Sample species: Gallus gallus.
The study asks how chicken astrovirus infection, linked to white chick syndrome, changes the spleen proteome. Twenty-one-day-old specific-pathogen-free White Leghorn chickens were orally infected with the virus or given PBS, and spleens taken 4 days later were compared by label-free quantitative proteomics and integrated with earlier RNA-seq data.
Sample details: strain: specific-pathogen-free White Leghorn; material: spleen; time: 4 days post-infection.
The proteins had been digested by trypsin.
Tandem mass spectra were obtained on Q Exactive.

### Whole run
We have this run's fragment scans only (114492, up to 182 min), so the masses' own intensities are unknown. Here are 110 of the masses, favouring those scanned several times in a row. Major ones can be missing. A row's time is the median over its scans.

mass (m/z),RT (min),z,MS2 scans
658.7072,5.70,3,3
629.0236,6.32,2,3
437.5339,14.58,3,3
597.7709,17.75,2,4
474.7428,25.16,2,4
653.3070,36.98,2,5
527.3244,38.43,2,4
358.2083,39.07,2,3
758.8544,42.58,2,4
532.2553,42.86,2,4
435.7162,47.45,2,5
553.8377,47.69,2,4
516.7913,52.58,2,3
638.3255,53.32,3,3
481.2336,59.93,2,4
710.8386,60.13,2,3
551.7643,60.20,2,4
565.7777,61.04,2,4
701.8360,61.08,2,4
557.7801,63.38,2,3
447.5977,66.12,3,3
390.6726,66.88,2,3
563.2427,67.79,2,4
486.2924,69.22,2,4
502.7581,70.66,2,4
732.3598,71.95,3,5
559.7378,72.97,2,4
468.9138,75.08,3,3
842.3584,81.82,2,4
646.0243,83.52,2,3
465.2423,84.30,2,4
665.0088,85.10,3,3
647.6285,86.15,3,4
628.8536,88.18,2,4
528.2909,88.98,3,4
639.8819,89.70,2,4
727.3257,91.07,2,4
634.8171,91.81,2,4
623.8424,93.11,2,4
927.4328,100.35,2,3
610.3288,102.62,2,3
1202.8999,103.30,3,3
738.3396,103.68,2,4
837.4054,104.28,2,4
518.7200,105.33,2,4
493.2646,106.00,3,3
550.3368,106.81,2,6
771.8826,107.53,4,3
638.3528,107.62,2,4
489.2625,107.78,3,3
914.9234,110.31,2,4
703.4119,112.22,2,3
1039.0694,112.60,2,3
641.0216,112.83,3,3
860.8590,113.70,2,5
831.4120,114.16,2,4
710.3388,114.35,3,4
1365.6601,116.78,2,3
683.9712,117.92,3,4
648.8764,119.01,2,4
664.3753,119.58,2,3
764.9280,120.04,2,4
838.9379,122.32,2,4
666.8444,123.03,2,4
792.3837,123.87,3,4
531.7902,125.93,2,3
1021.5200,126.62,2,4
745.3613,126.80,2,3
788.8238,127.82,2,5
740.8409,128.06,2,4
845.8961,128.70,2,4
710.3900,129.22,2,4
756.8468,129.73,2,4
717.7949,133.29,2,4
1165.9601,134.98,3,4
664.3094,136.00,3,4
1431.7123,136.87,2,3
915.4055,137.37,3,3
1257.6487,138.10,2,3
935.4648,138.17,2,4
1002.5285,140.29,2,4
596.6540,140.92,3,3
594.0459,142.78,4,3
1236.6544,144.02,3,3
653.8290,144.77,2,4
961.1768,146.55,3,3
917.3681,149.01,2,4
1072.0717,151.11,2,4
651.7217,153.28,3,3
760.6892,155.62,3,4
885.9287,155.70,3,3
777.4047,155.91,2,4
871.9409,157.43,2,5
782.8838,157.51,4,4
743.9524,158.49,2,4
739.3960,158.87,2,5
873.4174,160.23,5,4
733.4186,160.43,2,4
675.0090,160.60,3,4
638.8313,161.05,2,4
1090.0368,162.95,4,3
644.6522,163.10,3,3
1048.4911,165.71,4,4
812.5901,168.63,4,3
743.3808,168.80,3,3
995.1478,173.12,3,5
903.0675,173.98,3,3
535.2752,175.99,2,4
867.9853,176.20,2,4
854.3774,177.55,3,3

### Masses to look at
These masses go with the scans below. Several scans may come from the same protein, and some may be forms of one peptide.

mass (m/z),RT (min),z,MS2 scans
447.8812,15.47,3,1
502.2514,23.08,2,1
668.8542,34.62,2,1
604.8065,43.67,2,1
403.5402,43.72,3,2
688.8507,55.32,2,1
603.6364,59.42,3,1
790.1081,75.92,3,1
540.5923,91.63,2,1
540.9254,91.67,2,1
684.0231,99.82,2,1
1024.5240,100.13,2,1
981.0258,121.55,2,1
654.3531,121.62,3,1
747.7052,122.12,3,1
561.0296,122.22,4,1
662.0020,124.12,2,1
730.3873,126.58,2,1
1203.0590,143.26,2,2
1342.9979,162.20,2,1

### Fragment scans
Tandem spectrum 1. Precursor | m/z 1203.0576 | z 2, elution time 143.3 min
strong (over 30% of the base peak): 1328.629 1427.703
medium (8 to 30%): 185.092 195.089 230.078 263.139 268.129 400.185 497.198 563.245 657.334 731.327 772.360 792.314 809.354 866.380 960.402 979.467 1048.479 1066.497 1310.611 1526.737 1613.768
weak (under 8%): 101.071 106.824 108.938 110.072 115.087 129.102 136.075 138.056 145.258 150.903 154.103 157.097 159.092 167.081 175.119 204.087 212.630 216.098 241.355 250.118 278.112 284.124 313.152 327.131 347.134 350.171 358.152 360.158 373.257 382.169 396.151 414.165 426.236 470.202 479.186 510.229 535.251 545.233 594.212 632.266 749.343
Fragment ions: y2 at 263.139; y3 at 350.171; y6 at 657.334; y7 at 772.360; y12 at 1328.629; y13 at 1427.703; b2 at 230.078; b3 at 327.131; b4 at 414.165; b7 at 792.314; y12-H2O at 1310.611; b4-H2O at 396.151; b5-H2O at 497.198; b9-H2O at 960.402; int PS-CO at 157.097; int PS-H2O at 167.081; int PS at 185.092; int HG at 195.089; int TN at 216.098; int NY-CO at 250.118; int NY at 278.112; int PSQ at 313.152; int LMD at 360.158; int NPST at 400.185; int PSQL at 426.236; int PSTNY at 563.245; Q immonium at 101.071; H immonium at 110.072; Y immonium at 136.075
Candidate: DNPSTNYSVVPSQLMDHGISPF
Estimated confidence: firm, 99%

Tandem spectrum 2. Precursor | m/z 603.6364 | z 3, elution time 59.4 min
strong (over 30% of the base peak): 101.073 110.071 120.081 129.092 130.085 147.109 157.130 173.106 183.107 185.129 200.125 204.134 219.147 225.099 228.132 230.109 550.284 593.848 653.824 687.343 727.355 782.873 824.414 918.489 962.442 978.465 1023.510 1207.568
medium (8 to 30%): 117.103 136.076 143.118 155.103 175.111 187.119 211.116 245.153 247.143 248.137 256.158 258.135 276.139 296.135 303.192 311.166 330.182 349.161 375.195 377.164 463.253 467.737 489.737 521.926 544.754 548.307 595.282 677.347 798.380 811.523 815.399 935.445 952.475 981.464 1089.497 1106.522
Fragment ions: y4 at 463.253; y5 at 550.284; y6 at 687.343; y7 at 815.399; y8 at 978.465; y8²⁺ at 489.737; y9 at 1106.522; y10 at 1207.568; y11²⁺ at 653.824; y12²⁺ at 727.355; b3 at 228.132; y1-NH3 at 130.085; y7-NH3 at 798.380; y9-NH3 at 1089.497; y9-H2O²⁺ at 544.754; y10-H2O²⁺ at 595.282; y13-NH3²⁺ at 782.873; a2 at 101.073; H immonium at 110.071; F immonium at 120.081; Y immonium at 136.076
Candidate: GAVQFVTQYQHSSTQK
Estimated confidence: firm, 99%

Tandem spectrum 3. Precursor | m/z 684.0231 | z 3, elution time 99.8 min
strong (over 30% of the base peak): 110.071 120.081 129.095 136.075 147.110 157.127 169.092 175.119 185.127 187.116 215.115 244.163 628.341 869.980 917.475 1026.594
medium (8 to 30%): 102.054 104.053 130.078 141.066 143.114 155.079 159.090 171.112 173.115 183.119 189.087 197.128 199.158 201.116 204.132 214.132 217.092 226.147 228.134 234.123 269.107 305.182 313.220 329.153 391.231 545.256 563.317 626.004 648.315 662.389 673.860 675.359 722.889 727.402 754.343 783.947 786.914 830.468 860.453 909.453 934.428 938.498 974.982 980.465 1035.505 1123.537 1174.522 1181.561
Fragment ions: y1 at 147.110; y2 at 244.163; y3 at 391.231; y5 at 563.317; y6 at 662.389; y13²⁺ at 722.889; y14²⁺ at 786.914; y15²⁺ at 860.453; y16²⁺ at 917.475; y17²⁺ at 974.982; b10 at 1174.522; F immonium at 120.081
Candidate: VDNFQSRPDDIVVATFPK as its M+2 isotope
Estimated confidence: firm, 99%

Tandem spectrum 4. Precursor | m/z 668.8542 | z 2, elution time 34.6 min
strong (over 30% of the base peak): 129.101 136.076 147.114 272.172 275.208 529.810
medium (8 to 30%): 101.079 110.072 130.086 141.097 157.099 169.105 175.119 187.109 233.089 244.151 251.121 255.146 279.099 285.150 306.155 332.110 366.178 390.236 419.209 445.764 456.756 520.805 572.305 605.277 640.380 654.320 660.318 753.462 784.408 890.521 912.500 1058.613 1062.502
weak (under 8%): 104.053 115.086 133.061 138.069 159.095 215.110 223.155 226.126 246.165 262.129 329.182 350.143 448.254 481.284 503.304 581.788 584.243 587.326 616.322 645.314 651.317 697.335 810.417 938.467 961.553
Fragment ions: y1 at 147.114; y2 at 275.208; y3 at 390.236; y5 at 640.380; y6 at 753.462; y7 at 890.521; y7²⁺ at 445.764; y8 at 961.553; y8²⁺ at 481.284; y9 at 1058.613; y9²⁺ at 529.810; y10²⁺ at 587.326; b2 at 279.099; b5 at 584.243; b6 at 697.335; b9 at 1062.502; y1-H2O at 129.101; y1-NH3 at 130.086; y9-H2O²⁺ at 520.805; int PAH at 306.155; int HLD at 366.178; H immonium at 110.072; Y immonium at 136.076
Candidate: YDPAHLHLDKK
Estimated confidence: firm, 99%

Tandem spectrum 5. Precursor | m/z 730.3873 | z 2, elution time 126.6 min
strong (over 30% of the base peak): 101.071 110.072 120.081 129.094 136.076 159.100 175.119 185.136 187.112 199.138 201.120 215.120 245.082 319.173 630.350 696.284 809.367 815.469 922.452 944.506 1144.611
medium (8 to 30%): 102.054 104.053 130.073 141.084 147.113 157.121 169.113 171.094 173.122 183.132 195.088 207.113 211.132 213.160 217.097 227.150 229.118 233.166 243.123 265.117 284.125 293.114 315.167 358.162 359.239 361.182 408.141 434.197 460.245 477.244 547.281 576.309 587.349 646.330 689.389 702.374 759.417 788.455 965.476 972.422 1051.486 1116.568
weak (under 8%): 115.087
Fragment ions: y1 at 175.119; y5 at 587.349; y8 at 944.506; y10 at 1144.611; b2 at 229.118; a2 at 201.120; E immonium at 102.054
Candidate: LDSSIDEILADIR
Estimated confidence: tentative, 55%
Probably co-isolated: DEYELLC[Methylthio]LDGSR/2 at m/z 729.82, with y3 at 319.173; b3 at 408.141; y4 at 434.197; y5 at 547.281; y7 at 809.367; y8 at 922.452; y9 at 1051.486

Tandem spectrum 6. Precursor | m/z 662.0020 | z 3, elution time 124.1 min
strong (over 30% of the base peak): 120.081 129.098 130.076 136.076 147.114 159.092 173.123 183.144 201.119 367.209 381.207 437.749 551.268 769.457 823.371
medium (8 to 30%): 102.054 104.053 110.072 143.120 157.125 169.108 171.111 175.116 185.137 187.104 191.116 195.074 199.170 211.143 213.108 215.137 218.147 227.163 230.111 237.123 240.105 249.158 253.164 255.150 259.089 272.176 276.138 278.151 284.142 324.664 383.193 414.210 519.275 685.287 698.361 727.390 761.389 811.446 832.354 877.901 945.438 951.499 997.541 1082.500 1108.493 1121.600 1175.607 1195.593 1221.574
Fragment ions: y1 at 147.114; y2 at 278.151; y5 at 685.287; y6 at 832.354; y7 at 945.438; y8 at 1108.493; b3 at 414.210; b4 at 551.268; b4²⁺ at 276.138; b5²⁺ at 324.664; b6²⁺ at 381.207; b7²⁺ at 437.749; b8²⁺ at 519.275; E immonium at 102.054; M immonium at 104.053; H immonium at 110.072; F immonium at 120.081; Y immonium at 136.076
Candidate: RQEHPILYLFYEDMK as its M+2 isotope
Estimated confidence: firm, 99%

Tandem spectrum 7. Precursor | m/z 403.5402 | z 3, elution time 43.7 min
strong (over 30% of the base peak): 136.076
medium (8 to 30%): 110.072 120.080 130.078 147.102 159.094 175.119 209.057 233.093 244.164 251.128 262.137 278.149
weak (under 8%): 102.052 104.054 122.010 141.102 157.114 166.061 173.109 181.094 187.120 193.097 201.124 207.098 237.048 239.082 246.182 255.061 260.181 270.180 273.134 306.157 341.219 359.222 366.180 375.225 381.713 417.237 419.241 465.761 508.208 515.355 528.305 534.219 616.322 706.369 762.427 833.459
Against scan 4, the neutral mass is about 128.10 Da lighter. Moved by the same mass, divided by the ion's charge: that scan's y3 to 262.137 (y2 here), y7 to 762.427 (y6 here), y7²⁺ to 381.713 (y6²⁺ here), y8 to 833.459 (y7 here), y8²⁺ to 417.237 (y7²⁺ here).
Fragment ions: y2 at 262.137; y3 at 375.225; y6 at 762.427; y6²⁺ at 381.713; y7 at 833.459; y7²⁺ at 417.237; y8²⁺ at 465.761; int PAH at 306.157; int HLD at 366.180; int PAHL at 419.241; H immonium at 110.072; Y immonium at 136.076
Candidate: YDPAHLHLDK
Estimated confidence: tentative, 55%

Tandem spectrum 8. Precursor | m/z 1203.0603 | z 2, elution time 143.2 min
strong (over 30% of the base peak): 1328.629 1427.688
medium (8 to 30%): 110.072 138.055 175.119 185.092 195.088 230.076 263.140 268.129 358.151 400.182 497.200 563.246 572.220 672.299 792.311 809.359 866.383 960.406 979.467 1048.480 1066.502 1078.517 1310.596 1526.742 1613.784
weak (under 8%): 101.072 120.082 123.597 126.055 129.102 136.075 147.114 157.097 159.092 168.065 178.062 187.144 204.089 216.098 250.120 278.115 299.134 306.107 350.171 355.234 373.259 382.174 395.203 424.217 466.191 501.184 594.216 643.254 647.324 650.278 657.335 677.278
Same precursor as scan 1 and at about the same time. The peaks in common include that scan's b2, b7, y2, y3, y6, y12 and y13.
Fragment ions: y2 at 263.140; y3 at 350.171; y6 at 657.335; y12 at 1328.629; y13 at 1427.688; y14 at 1526.742; y15 at 1613.784; b2 at 230.076; b7 at 792.311; y12-H2O at 1310.596; b5-H2O at 497.200; b9-H2O at 960.406; a3 at 299.134; int PS-CO at 157.097; int PS at 185.092; int HG at 195.088; int TN at 216.098; int NY-CO at 250.120; int NY at 278.115; int HGIS at 395.203; int NPST at 400.182; int STNY at 466.191; int PSTNY at 563.246; int PSTNYS at 650.278; int PSQLMD at 672.299; Q immonium at 101.072; H immonium at 110.072; F immonium at 120.082; Y immonium at 136.075
Candidate: DNPSTNYSVVPSQLMDHGISPF
Estimated confidence: good, 90%

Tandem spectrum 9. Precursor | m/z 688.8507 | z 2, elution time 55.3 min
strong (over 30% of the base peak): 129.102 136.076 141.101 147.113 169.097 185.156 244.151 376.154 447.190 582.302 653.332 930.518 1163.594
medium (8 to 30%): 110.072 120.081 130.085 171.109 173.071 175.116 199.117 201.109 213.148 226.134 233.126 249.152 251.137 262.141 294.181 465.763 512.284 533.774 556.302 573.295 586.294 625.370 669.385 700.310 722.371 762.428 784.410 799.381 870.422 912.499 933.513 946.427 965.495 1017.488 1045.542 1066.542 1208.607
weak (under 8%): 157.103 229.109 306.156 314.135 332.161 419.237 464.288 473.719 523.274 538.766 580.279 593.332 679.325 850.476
Fragment ions: y1 at 147.113; y2 at 262.141; y4 at 512.284; y5 at 625.370; y6 at 762.428; y8 at 930.518; y8²⁺ at 465.763; y9 at 1045.542; y9²⁺ at 523.274; y10 at 1208.607; y11²⁺ at 653.332; b2 at 169.097; b3 at 332.161; b4 at 447.190; y1-H2O at 129.102; y1-NH3 at 130.085; y8-H2O at 912.499; a2 at 141.101; int PAH at 306.156; int PYD at 376.154; int PAHLH at 556.302; int PAHLHL at 669.385; H immonium at 110.072; Y immonium at 136.076
Candidate: APYDPAHLHLDK
Estimated confidence: firm, 99%

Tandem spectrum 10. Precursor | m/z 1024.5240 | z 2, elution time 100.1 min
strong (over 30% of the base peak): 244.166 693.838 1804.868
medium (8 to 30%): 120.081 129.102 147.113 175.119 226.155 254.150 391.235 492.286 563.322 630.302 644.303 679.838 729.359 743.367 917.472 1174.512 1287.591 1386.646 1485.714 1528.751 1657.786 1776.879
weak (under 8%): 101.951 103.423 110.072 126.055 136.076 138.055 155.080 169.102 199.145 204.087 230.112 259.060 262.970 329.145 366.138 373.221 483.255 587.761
Fragment ions: y1 at 147.113; y2 at 244.166; y3 at 391.235; y4 at 492.286; y5 at 563.322; y16²⁺ at 917.472; b3 at 329.145; b10 at 1174.512; b10²⁺ at 587.761; b11 at 1287.591; b11²⁺ at 644.303; b12 at 1386.646; b12²⁺ at 693.838; b13 at 1485.714; b13²⁺ at 743.367; b15 at 1657.786; b16 at 1804.868; y1-H2O at 129.102; y2-H2O at 226.155; y3-H2O at 373.221; int VV at 199.145; F immonium at 120.081
Candidate: VDNFQSRPDDIVVATFPK
Estimated confidence: firm, 99%

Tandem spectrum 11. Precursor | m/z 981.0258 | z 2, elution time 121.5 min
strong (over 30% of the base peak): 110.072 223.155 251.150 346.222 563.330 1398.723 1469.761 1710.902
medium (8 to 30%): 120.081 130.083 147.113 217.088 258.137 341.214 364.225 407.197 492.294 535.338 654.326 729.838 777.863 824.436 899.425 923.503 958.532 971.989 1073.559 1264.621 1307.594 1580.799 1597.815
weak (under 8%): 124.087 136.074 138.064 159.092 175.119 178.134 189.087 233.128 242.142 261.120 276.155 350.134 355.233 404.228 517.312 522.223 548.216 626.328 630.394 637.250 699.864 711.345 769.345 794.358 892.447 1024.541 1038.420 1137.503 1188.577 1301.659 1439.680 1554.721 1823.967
Fragment ions: y1 at 175.119; y3 at 404.228; y4 at 517.312; y5 at 630.394; y8 at 958.532; y9 at 1073.559; y10 at 1188.577; y11 at 1301.659; y12 at 1398.723; y12²⁺ at 699.864; y13 at 1469.761; y14 at 1597.815; y15 at 1710.902; b2 at 251.150; b4 at 492.294; b5 at 563.330; y14-NH3 at 1580.799; b3-H2O at 346.222; a2 at 223.155; a5 at 535.338; int LLQ at 355.233; H immonium at 110.072
Candidate: HLLQAPLDDAQEILQTR
Estimated confidence: firm, 99%

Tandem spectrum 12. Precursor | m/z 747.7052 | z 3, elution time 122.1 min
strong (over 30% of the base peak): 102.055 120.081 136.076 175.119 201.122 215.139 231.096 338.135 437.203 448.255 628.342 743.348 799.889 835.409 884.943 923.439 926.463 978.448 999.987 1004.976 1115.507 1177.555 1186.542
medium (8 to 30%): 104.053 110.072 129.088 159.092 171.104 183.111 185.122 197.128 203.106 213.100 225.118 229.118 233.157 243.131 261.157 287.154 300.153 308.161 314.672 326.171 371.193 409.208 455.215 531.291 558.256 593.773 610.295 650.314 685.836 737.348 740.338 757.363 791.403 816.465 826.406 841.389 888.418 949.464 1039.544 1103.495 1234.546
Fragment ions: y1 at 175.119; y6 at 740.338; y7 at 841.389; y8 at 978.448; y9 at 1115.507; y9²⁺ at 558.256; y10 at 1186.542; y10²⁺ at 593.773; y11²⁺ at 650.314; y12²⁺ at 685.836; y13²⁺ at 743.348; y14²⁺ at 799.889; y15²⁺ at 835.409; y16²⁺ at 884.943; y17²⁺ at 949.464; y18²⁺ at 999.987; b2 at 243.131; y15-H2O²⁺ at 826.406; b3-H2O at 326.171; b4-H2O at 455.215; a1 at 102.055; a2 at 215.139; int EV-CO at 201.122; int EV at 229.118; int TE at 231.096; int EVA at 300.153; int ALDA at 371.193; M immonium at 104.053; H immonium at 110.072; F immonium at 120.081
Candidate: ELTEVALDAIAHHTSFEAMR
Estimated confidence: firm, 99%

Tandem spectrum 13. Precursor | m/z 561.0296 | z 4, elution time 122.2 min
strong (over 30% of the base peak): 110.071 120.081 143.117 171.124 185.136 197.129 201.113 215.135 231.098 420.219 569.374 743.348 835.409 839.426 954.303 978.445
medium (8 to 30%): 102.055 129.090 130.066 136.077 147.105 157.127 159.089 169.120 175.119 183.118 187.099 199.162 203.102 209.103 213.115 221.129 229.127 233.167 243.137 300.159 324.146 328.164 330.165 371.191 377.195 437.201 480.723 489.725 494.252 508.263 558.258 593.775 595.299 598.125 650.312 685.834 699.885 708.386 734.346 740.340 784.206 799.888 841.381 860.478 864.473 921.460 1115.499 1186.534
Same neutral mass as scan 12, in a different charge state and at about the same time. Shared peaks include scan 12's y9²⁺, y10, y10²⁺, y11²⁺, y12²⁺, y13²⁺, y14²⁺ and y15²⁺.
Fragment ions: y1 at 175.119; y3 at 377.195; y6 at 740.340; y7 at 841.381; y8 at 978.445; y8²⁺ at 489.725; y9 at 1115.499; y9²⁺ at 558.258; y10 at 1186.534; y10²⁺ at 593.775; y11²⁺ at 650.312; y12²⁺ at 685.834; y13²⁺ at 743.348; y14²⁺ at 799.888; y15²⁺ at 835.409; b2 at 243.137; y8-H2O²⁺ at 480.723; y13-H2O²⁺ at 734.346; a1 at 102.055; a2 at 215.135; int TEV at 330.165; int ALDA at 371.191; H immonium at 110.071; F immonium at 120.081
Candidate: ELTEVALDAIAHHTSFEAMR
Estimated confidence: firm, 99%

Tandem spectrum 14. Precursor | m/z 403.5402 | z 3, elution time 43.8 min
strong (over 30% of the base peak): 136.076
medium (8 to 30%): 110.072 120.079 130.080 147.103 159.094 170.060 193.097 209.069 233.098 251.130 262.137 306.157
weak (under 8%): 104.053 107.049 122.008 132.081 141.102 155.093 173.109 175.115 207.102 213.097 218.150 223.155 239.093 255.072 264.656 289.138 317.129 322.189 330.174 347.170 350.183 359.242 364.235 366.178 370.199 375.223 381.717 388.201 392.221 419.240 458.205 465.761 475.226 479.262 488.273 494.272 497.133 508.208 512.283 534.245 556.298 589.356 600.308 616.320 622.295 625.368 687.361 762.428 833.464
Relative to scan 4, this peptide measures about 128.10 Da lighter. Moved by the same mass, divided by the ion's charge: that scan's y3 to 262.137 (y2 here), y5 to 512.283 (y4 here), y6 to 625.368 (y5 here), y7 to 762.428 (y6 here), y7²⁺ to 381.717 (y6²⁺ here).
Fragment ions: y2 at 262.137; y3 at 375.223; y4 at 512.283; y5 at 625.368; y6 at 762.428; y6²⁺ at 381.717; y7 at 833.464; y8²⁺ at 465.761; y4-H2O at 494.272; int PAH at 306.157; int AHL at 322.189; int LHL at 364.235; int HLD at 366.178; int PAHL at 419.240; int LHLD at 479.262; int PAHLH at 556.298; H immonium at 110.072; Y immonium at 136.076
Candidate: YDPAHLHLDK
Estimated confidence: good, 95%

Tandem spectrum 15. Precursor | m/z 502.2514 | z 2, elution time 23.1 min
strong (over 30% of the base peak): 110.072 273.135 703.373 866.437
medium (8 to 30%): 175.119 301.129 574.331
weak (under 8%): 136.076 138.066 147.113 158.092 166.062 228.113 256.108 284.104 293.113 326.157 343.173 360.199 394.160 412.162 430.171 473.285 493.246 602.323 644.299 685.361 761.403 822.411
Fragment ions: y1 at 175.119; y3 at 360.199; y4 at 473.285; y5 at 574.331; y6 at 703.373; y7 at 866.437; b2 at 301.129; b3 at 430.171; b5 at 644.299; y1-NH3 at 158.092; y3-NH3 at 343.173; y6-H2O at 685.361; b3-H2O at 412.162; a2 at 273.135; prec-H2O²⁺ at 493.246; int YE at 293.113; int YET at 394.160; H immonium at 110.072; Y immonium at 136.076
Candidate: HYETLANR
Estimated confidence: firm, 99%

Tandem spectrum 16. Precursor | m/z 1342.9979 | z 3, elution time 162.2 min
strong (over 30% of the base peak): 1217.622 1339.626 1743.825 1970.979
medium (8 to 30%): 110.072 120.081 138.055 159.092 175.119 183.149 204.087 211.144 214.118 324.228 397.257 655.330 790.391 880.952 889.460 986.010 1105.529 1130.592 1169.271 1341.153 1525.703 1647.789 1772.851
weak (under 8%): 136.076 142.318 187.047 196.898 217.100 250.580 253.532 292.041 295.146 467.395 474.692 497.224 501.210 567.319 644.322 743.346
Fragment ions: y3 at 397.257; y6 at 790.391; y7 at 889.460; y9 at 1130.592; y10 at 1217.622; y14 at 1647.789; y15²⁺ at 880.952; y17 at 1970.979; y17²⁺ at 986.010; b2 at 214.118; b10 at 1105.529; b12 at 1339.626; b13 at 1525.703; y15-NH3 at 1743.825; int PI-CO at 183.149; int PI at 211.144; int PIL at 324.228; int PILTDD at 655.330; H immonium at 110.072; F immonium at 120.081; Y immonium at 136.076; W immonium at 159.092
Candidate: VNPSQTHNNLYAWGQESGAPILTDDVSLQVFMDHLK as its M+2 isotope
Estimated confidence: good, 90%

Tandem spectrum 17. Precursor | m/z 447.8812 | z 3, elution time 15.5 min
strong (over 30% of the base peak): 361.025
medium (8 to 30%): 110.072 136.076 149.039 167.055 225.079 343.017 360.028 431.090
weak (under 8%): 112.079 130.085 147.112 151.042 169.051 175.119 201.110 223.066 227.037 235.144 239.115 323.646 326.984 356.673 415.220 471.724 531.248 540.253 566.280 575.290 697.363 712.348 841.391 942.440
Fragment ions: y1 at 175.119; y6 at 575.290; y7 at 712.348; y8 at 841.391; y9 at 942.440; y9²⁺ at 471.724; y10²⁺ at 540.253; y10-H2O²⁺ at 531.248; a2 at 235.144; H immonium at 110.072; Y immonium at 136.076
Candidate: YVHTEHGGSQAR
Estimated confidence: firm, 99%

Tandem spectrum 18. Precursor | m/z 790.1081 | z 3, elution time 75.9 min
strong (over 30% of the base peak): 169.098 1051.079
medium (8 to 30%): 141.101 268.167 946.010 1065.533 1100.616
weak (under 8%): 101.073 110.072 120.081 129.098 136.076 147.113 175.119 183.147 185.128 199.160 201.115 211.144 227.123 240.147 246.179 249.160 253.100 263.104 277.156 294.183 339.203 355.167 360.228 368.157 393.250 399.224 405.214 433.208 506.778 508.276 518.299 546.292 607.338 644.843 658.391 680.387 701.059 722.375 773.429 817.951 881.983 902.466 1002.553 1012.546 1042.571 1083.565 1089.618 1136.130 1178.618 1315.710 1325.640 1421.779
Fragment ions: y1 at 175.119; y6 at 658.391; y9 at 1012.546; y9²⁺ at 506.778; y10 at 1083.565; y13 at 1421.779; y15²⁺ at 817.951; y16²⁺ at 881.983; y17²⁺ at 946.010; y18²⁺ at 1002.553; y19²⁺ at 1051.079; y19³⁺ at 701.059; y20²⁺ at 1100.616; y21²⁺ at 1136.130; b2 at 169.098; b3 at 268.167; y19-NH3²⁺ at 1042.571; b8-H2O at 773.429; a2 at 141.101; int PI at 211.144; int PIQ at 339.203; int PIQQGR at 680.387
Candidate: PAVPIQQGRPLQAPEQPVISSR
Estimated confidence: firm, 99%

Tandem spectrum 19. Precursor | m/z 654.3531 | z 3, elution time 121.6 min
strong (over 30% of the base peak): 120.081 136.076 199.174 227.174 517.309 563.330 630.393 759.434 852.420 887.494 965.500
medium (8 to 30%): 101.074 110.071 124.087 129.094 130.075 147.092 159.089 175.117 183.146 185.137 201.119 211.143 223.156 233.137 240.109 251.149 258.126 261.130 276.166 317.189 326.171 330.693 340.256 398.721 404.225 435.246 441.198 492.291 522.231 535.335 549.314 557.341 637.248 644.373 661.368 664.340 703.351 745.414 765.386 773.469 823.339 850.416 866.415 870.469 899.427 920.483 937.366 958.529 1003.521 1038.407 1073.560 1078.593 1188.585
The same neutral mass as scan 11, in a different charge state and at about the same time. The peaks in common include scan 11's b5, y1, y3, y4, y5, y8, y9 and y10.
Fragment ions: y1 at 175.117; y2 at 276.166; y3 at 404.225; y4 at 517.309; y5 at 630.393; y6 at 759.434; y7 at 887.494; y8 at 958.529; y9 at 1073.560; y10 at 1188.585; b2 at 251.149; b4 at 492.291; b5 at 563.330; b6²⁺ at 330.693; b7 at 773.469; b9 at 1003.521; y2-NH3²⁺ at 130.075; y7-H2O²⁺ at 435.246; b2-H2O at 233.137; a2 at 223.156; a5 at 535.335; int PLD at 326.171; int PLDD at 441.198; H immonium at 110.071
Candidate: HLLQAPLDDAQEILQTR
Estimated confidence: firm, 99%

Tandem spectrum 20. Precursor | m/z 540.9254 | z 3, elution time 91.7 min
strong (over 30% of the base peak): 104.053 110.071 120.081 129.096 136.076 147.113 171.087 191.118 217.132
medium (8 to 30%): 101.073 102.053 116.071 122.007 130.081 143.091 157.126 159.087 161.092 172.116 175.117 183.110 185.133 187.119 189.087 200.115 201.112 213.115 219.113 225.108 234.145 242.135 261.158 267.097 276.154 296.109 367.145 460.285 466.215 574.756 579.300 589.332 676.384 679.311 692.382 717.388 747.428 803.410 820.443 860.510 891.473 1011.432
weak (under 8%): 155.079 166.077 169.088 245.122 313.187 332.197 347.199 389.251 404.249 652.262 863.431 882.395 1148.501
Fragment ions: y1 at 147.113; y2 at 234.145; y4 at 404.249; y8 at 882.395; y9 at 1011.432; y10 at 1148.501; y10²⁺ at 574.756; y12-H2O²⁺ at 679.311; E immonium at 102.053; M immonium at 104.053; H immonium at 110.071
Candidate: MIQVHELSC[Methylthio]EGISK as its M+1 isotope
Estimated confidence: fair, 75%

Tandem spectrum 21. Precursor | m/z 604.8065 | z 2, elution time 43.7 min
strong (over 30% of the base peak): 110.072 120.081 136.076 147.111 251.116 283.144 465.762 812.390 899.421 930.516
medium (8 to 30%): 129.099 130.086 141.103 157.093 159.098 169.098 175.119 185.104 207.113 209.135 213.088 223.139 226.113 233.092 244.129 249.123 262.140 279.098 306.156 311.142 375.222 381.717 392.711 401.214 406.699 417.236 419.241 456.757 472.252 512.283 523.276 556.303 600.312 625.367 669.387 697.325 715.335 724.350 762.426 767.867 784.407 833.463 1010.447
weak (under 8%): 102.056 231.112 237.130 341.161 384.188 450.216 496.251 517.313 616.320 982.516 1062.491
Same neutral mass as scan 14, at another charge and at about the same time. The peaks in common include that scan's y2, y3, y4, y5, y6, y6²⁺, y7 and y8²⁺.
Fragment ions: y1 at 147.111; y2 at 262.140; y3 at 375.222; y4 at 512.283; y5 at 625.367; y6 at 762.426; y6²⁺ at 381.717; y7 at 833.463; y7²⁺ at 417.236; y8 at 930.516; y8²⁺ at 465.762; y9²⁺ at 523.276; b2 at 279.098; b6 at 697.325; b9 at 1062.491; y1-NH3 at 130.086; y2-H2O at 244.129; y8-H2O²⁺ at 456.757; int PA-CO at 141.103; int PA at 169.098; int DP at 213.088; int PAH at 306.156; int PAHL at 419.241; int PAHLH at 556.303; int PAHLHL at 669.387; H immonium at 110.072; Y immonium at 136.076
Candidate: YDPAHLHLDK
Estimated confidence: firm, 99%

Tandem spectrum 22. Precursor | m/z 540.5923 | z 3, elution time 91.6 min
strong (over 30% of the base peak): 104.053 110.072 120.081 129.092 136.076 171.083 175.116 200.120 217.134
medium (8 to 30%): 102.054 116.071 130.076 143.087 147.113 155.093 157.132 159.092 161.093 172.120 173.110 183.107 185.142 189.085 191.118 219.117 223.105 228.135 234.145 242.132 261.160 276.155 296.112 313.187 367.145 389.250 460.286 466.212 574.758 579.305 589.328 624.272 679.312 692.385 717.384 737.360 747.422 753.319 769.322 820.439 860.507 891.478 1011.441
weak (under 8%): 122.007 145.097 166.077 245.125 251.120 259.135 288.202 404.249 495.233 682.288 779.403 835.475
Fragment ions: y1 at 147.113; y2 at 234.145; y4 at 404.249; y6 at 682.288; y7 at 769.322; y9 at 1011.441; y10²⁺ at 574.758; y12-H2O²⁺ at 679.312; a2 at 217.134; E immonium at 102.054; M immonium at 104.053; H immonium at 110.072
Candidate: MIQVHELSC[Methylthio]EGISK
Estimated confidence: fair, 80%

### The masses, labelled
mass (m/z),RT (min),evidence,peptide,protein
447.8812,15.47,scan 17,YVHTEHGGSQAR,SEC23A
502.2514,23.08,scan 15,HYETLANR,SEC23A
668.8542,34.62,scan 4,YDPAHLHLDKK,Phospholipase A2 (A0A8V1A6N8)
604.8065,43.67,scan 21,YDPAHLHLDK,Phospholipase A2 (A0A8V1A6N8)
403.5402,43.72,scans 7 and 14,YDPAHLHLDK,Phospholipase A2 (A0A8V1A6N8)
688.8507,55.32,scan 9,APYDPAHLHLDK,Phospholipase A2 (A0A8V1A6N8)
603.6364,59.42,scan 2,GAVQFVTQYQHSSTQK,SEC23A
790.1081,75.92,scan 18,PAVPIQQGRPLQAPEQPVISSR,SEC23A
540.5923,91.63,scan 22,MIQVHELSC[Methylthio]EGISK (uncertain),"SEC23A, if the peptide is right"
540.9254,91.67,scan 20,MIQVHELSC[Methylthio]EGISK as its M+1 isotope (uncertain),"SEC23A, if the peptide is right"
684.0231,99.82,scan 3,VDNFQSRPDDIVVATFPK as its M+2 isotope,SULT1B1
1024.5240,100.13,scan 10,VDNFQSRPDDIVVATFPK,SULT1B1
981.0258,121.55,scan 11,HLLQAPLDDAQEILQTR,SEC23A
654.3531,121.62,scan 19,HLLQAPLDDAQEILQTR,SEC23A
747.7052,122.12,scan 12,ELTEVALDAIAHHTSFEAMR,SULT1B1
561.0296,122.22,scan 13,ELTEVALDAIAHHTSFEAMR,SULT1B1
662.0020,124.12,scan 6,RQEHPILYLFYEDMK as its M+2 isotope,SULT1B1
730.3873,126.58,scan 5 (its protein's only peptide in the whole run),LDSSIDEILADIR (uncertain),"LAMC2, if the peptide is right (rests on one peptide)"
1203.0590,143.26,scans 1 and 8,DNPSTNYSVVPSQLMDHGISPF,SULT1B1
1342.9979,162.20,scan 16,VNPSQTHNNLYAWGQESGAPILTDDVSLQVFMDHLK as its M+2 isotope,SEC23A

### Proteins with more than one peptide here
- Scans 1, 3, 6, 8, 10, 12 and 13: 4 peptides of Sulfotransferase 1B1 (SULT1B1, Q8JG30). These scans cover residues 31-48, 184-198 and 215-256 of its 296 residues.
- Scans 2, 11, 15, 16, 17, 18 and 19: 6 peptides of Protein transport protein Sec23A (SEC23A, Q5ZK03). These scans cover residues 209-230, 332-339, 479-494, 685-701, 707-718 and 724-759 of its 767 residues. Scans 20 and 22 may belong here too.
- Scans 4, 9, 14 and 21: 3 peptides of Phospholipase A2 (A0A8V1A6N8). These scans cover residues 129-141 of its 146 residues. Scan 7 may belong here too.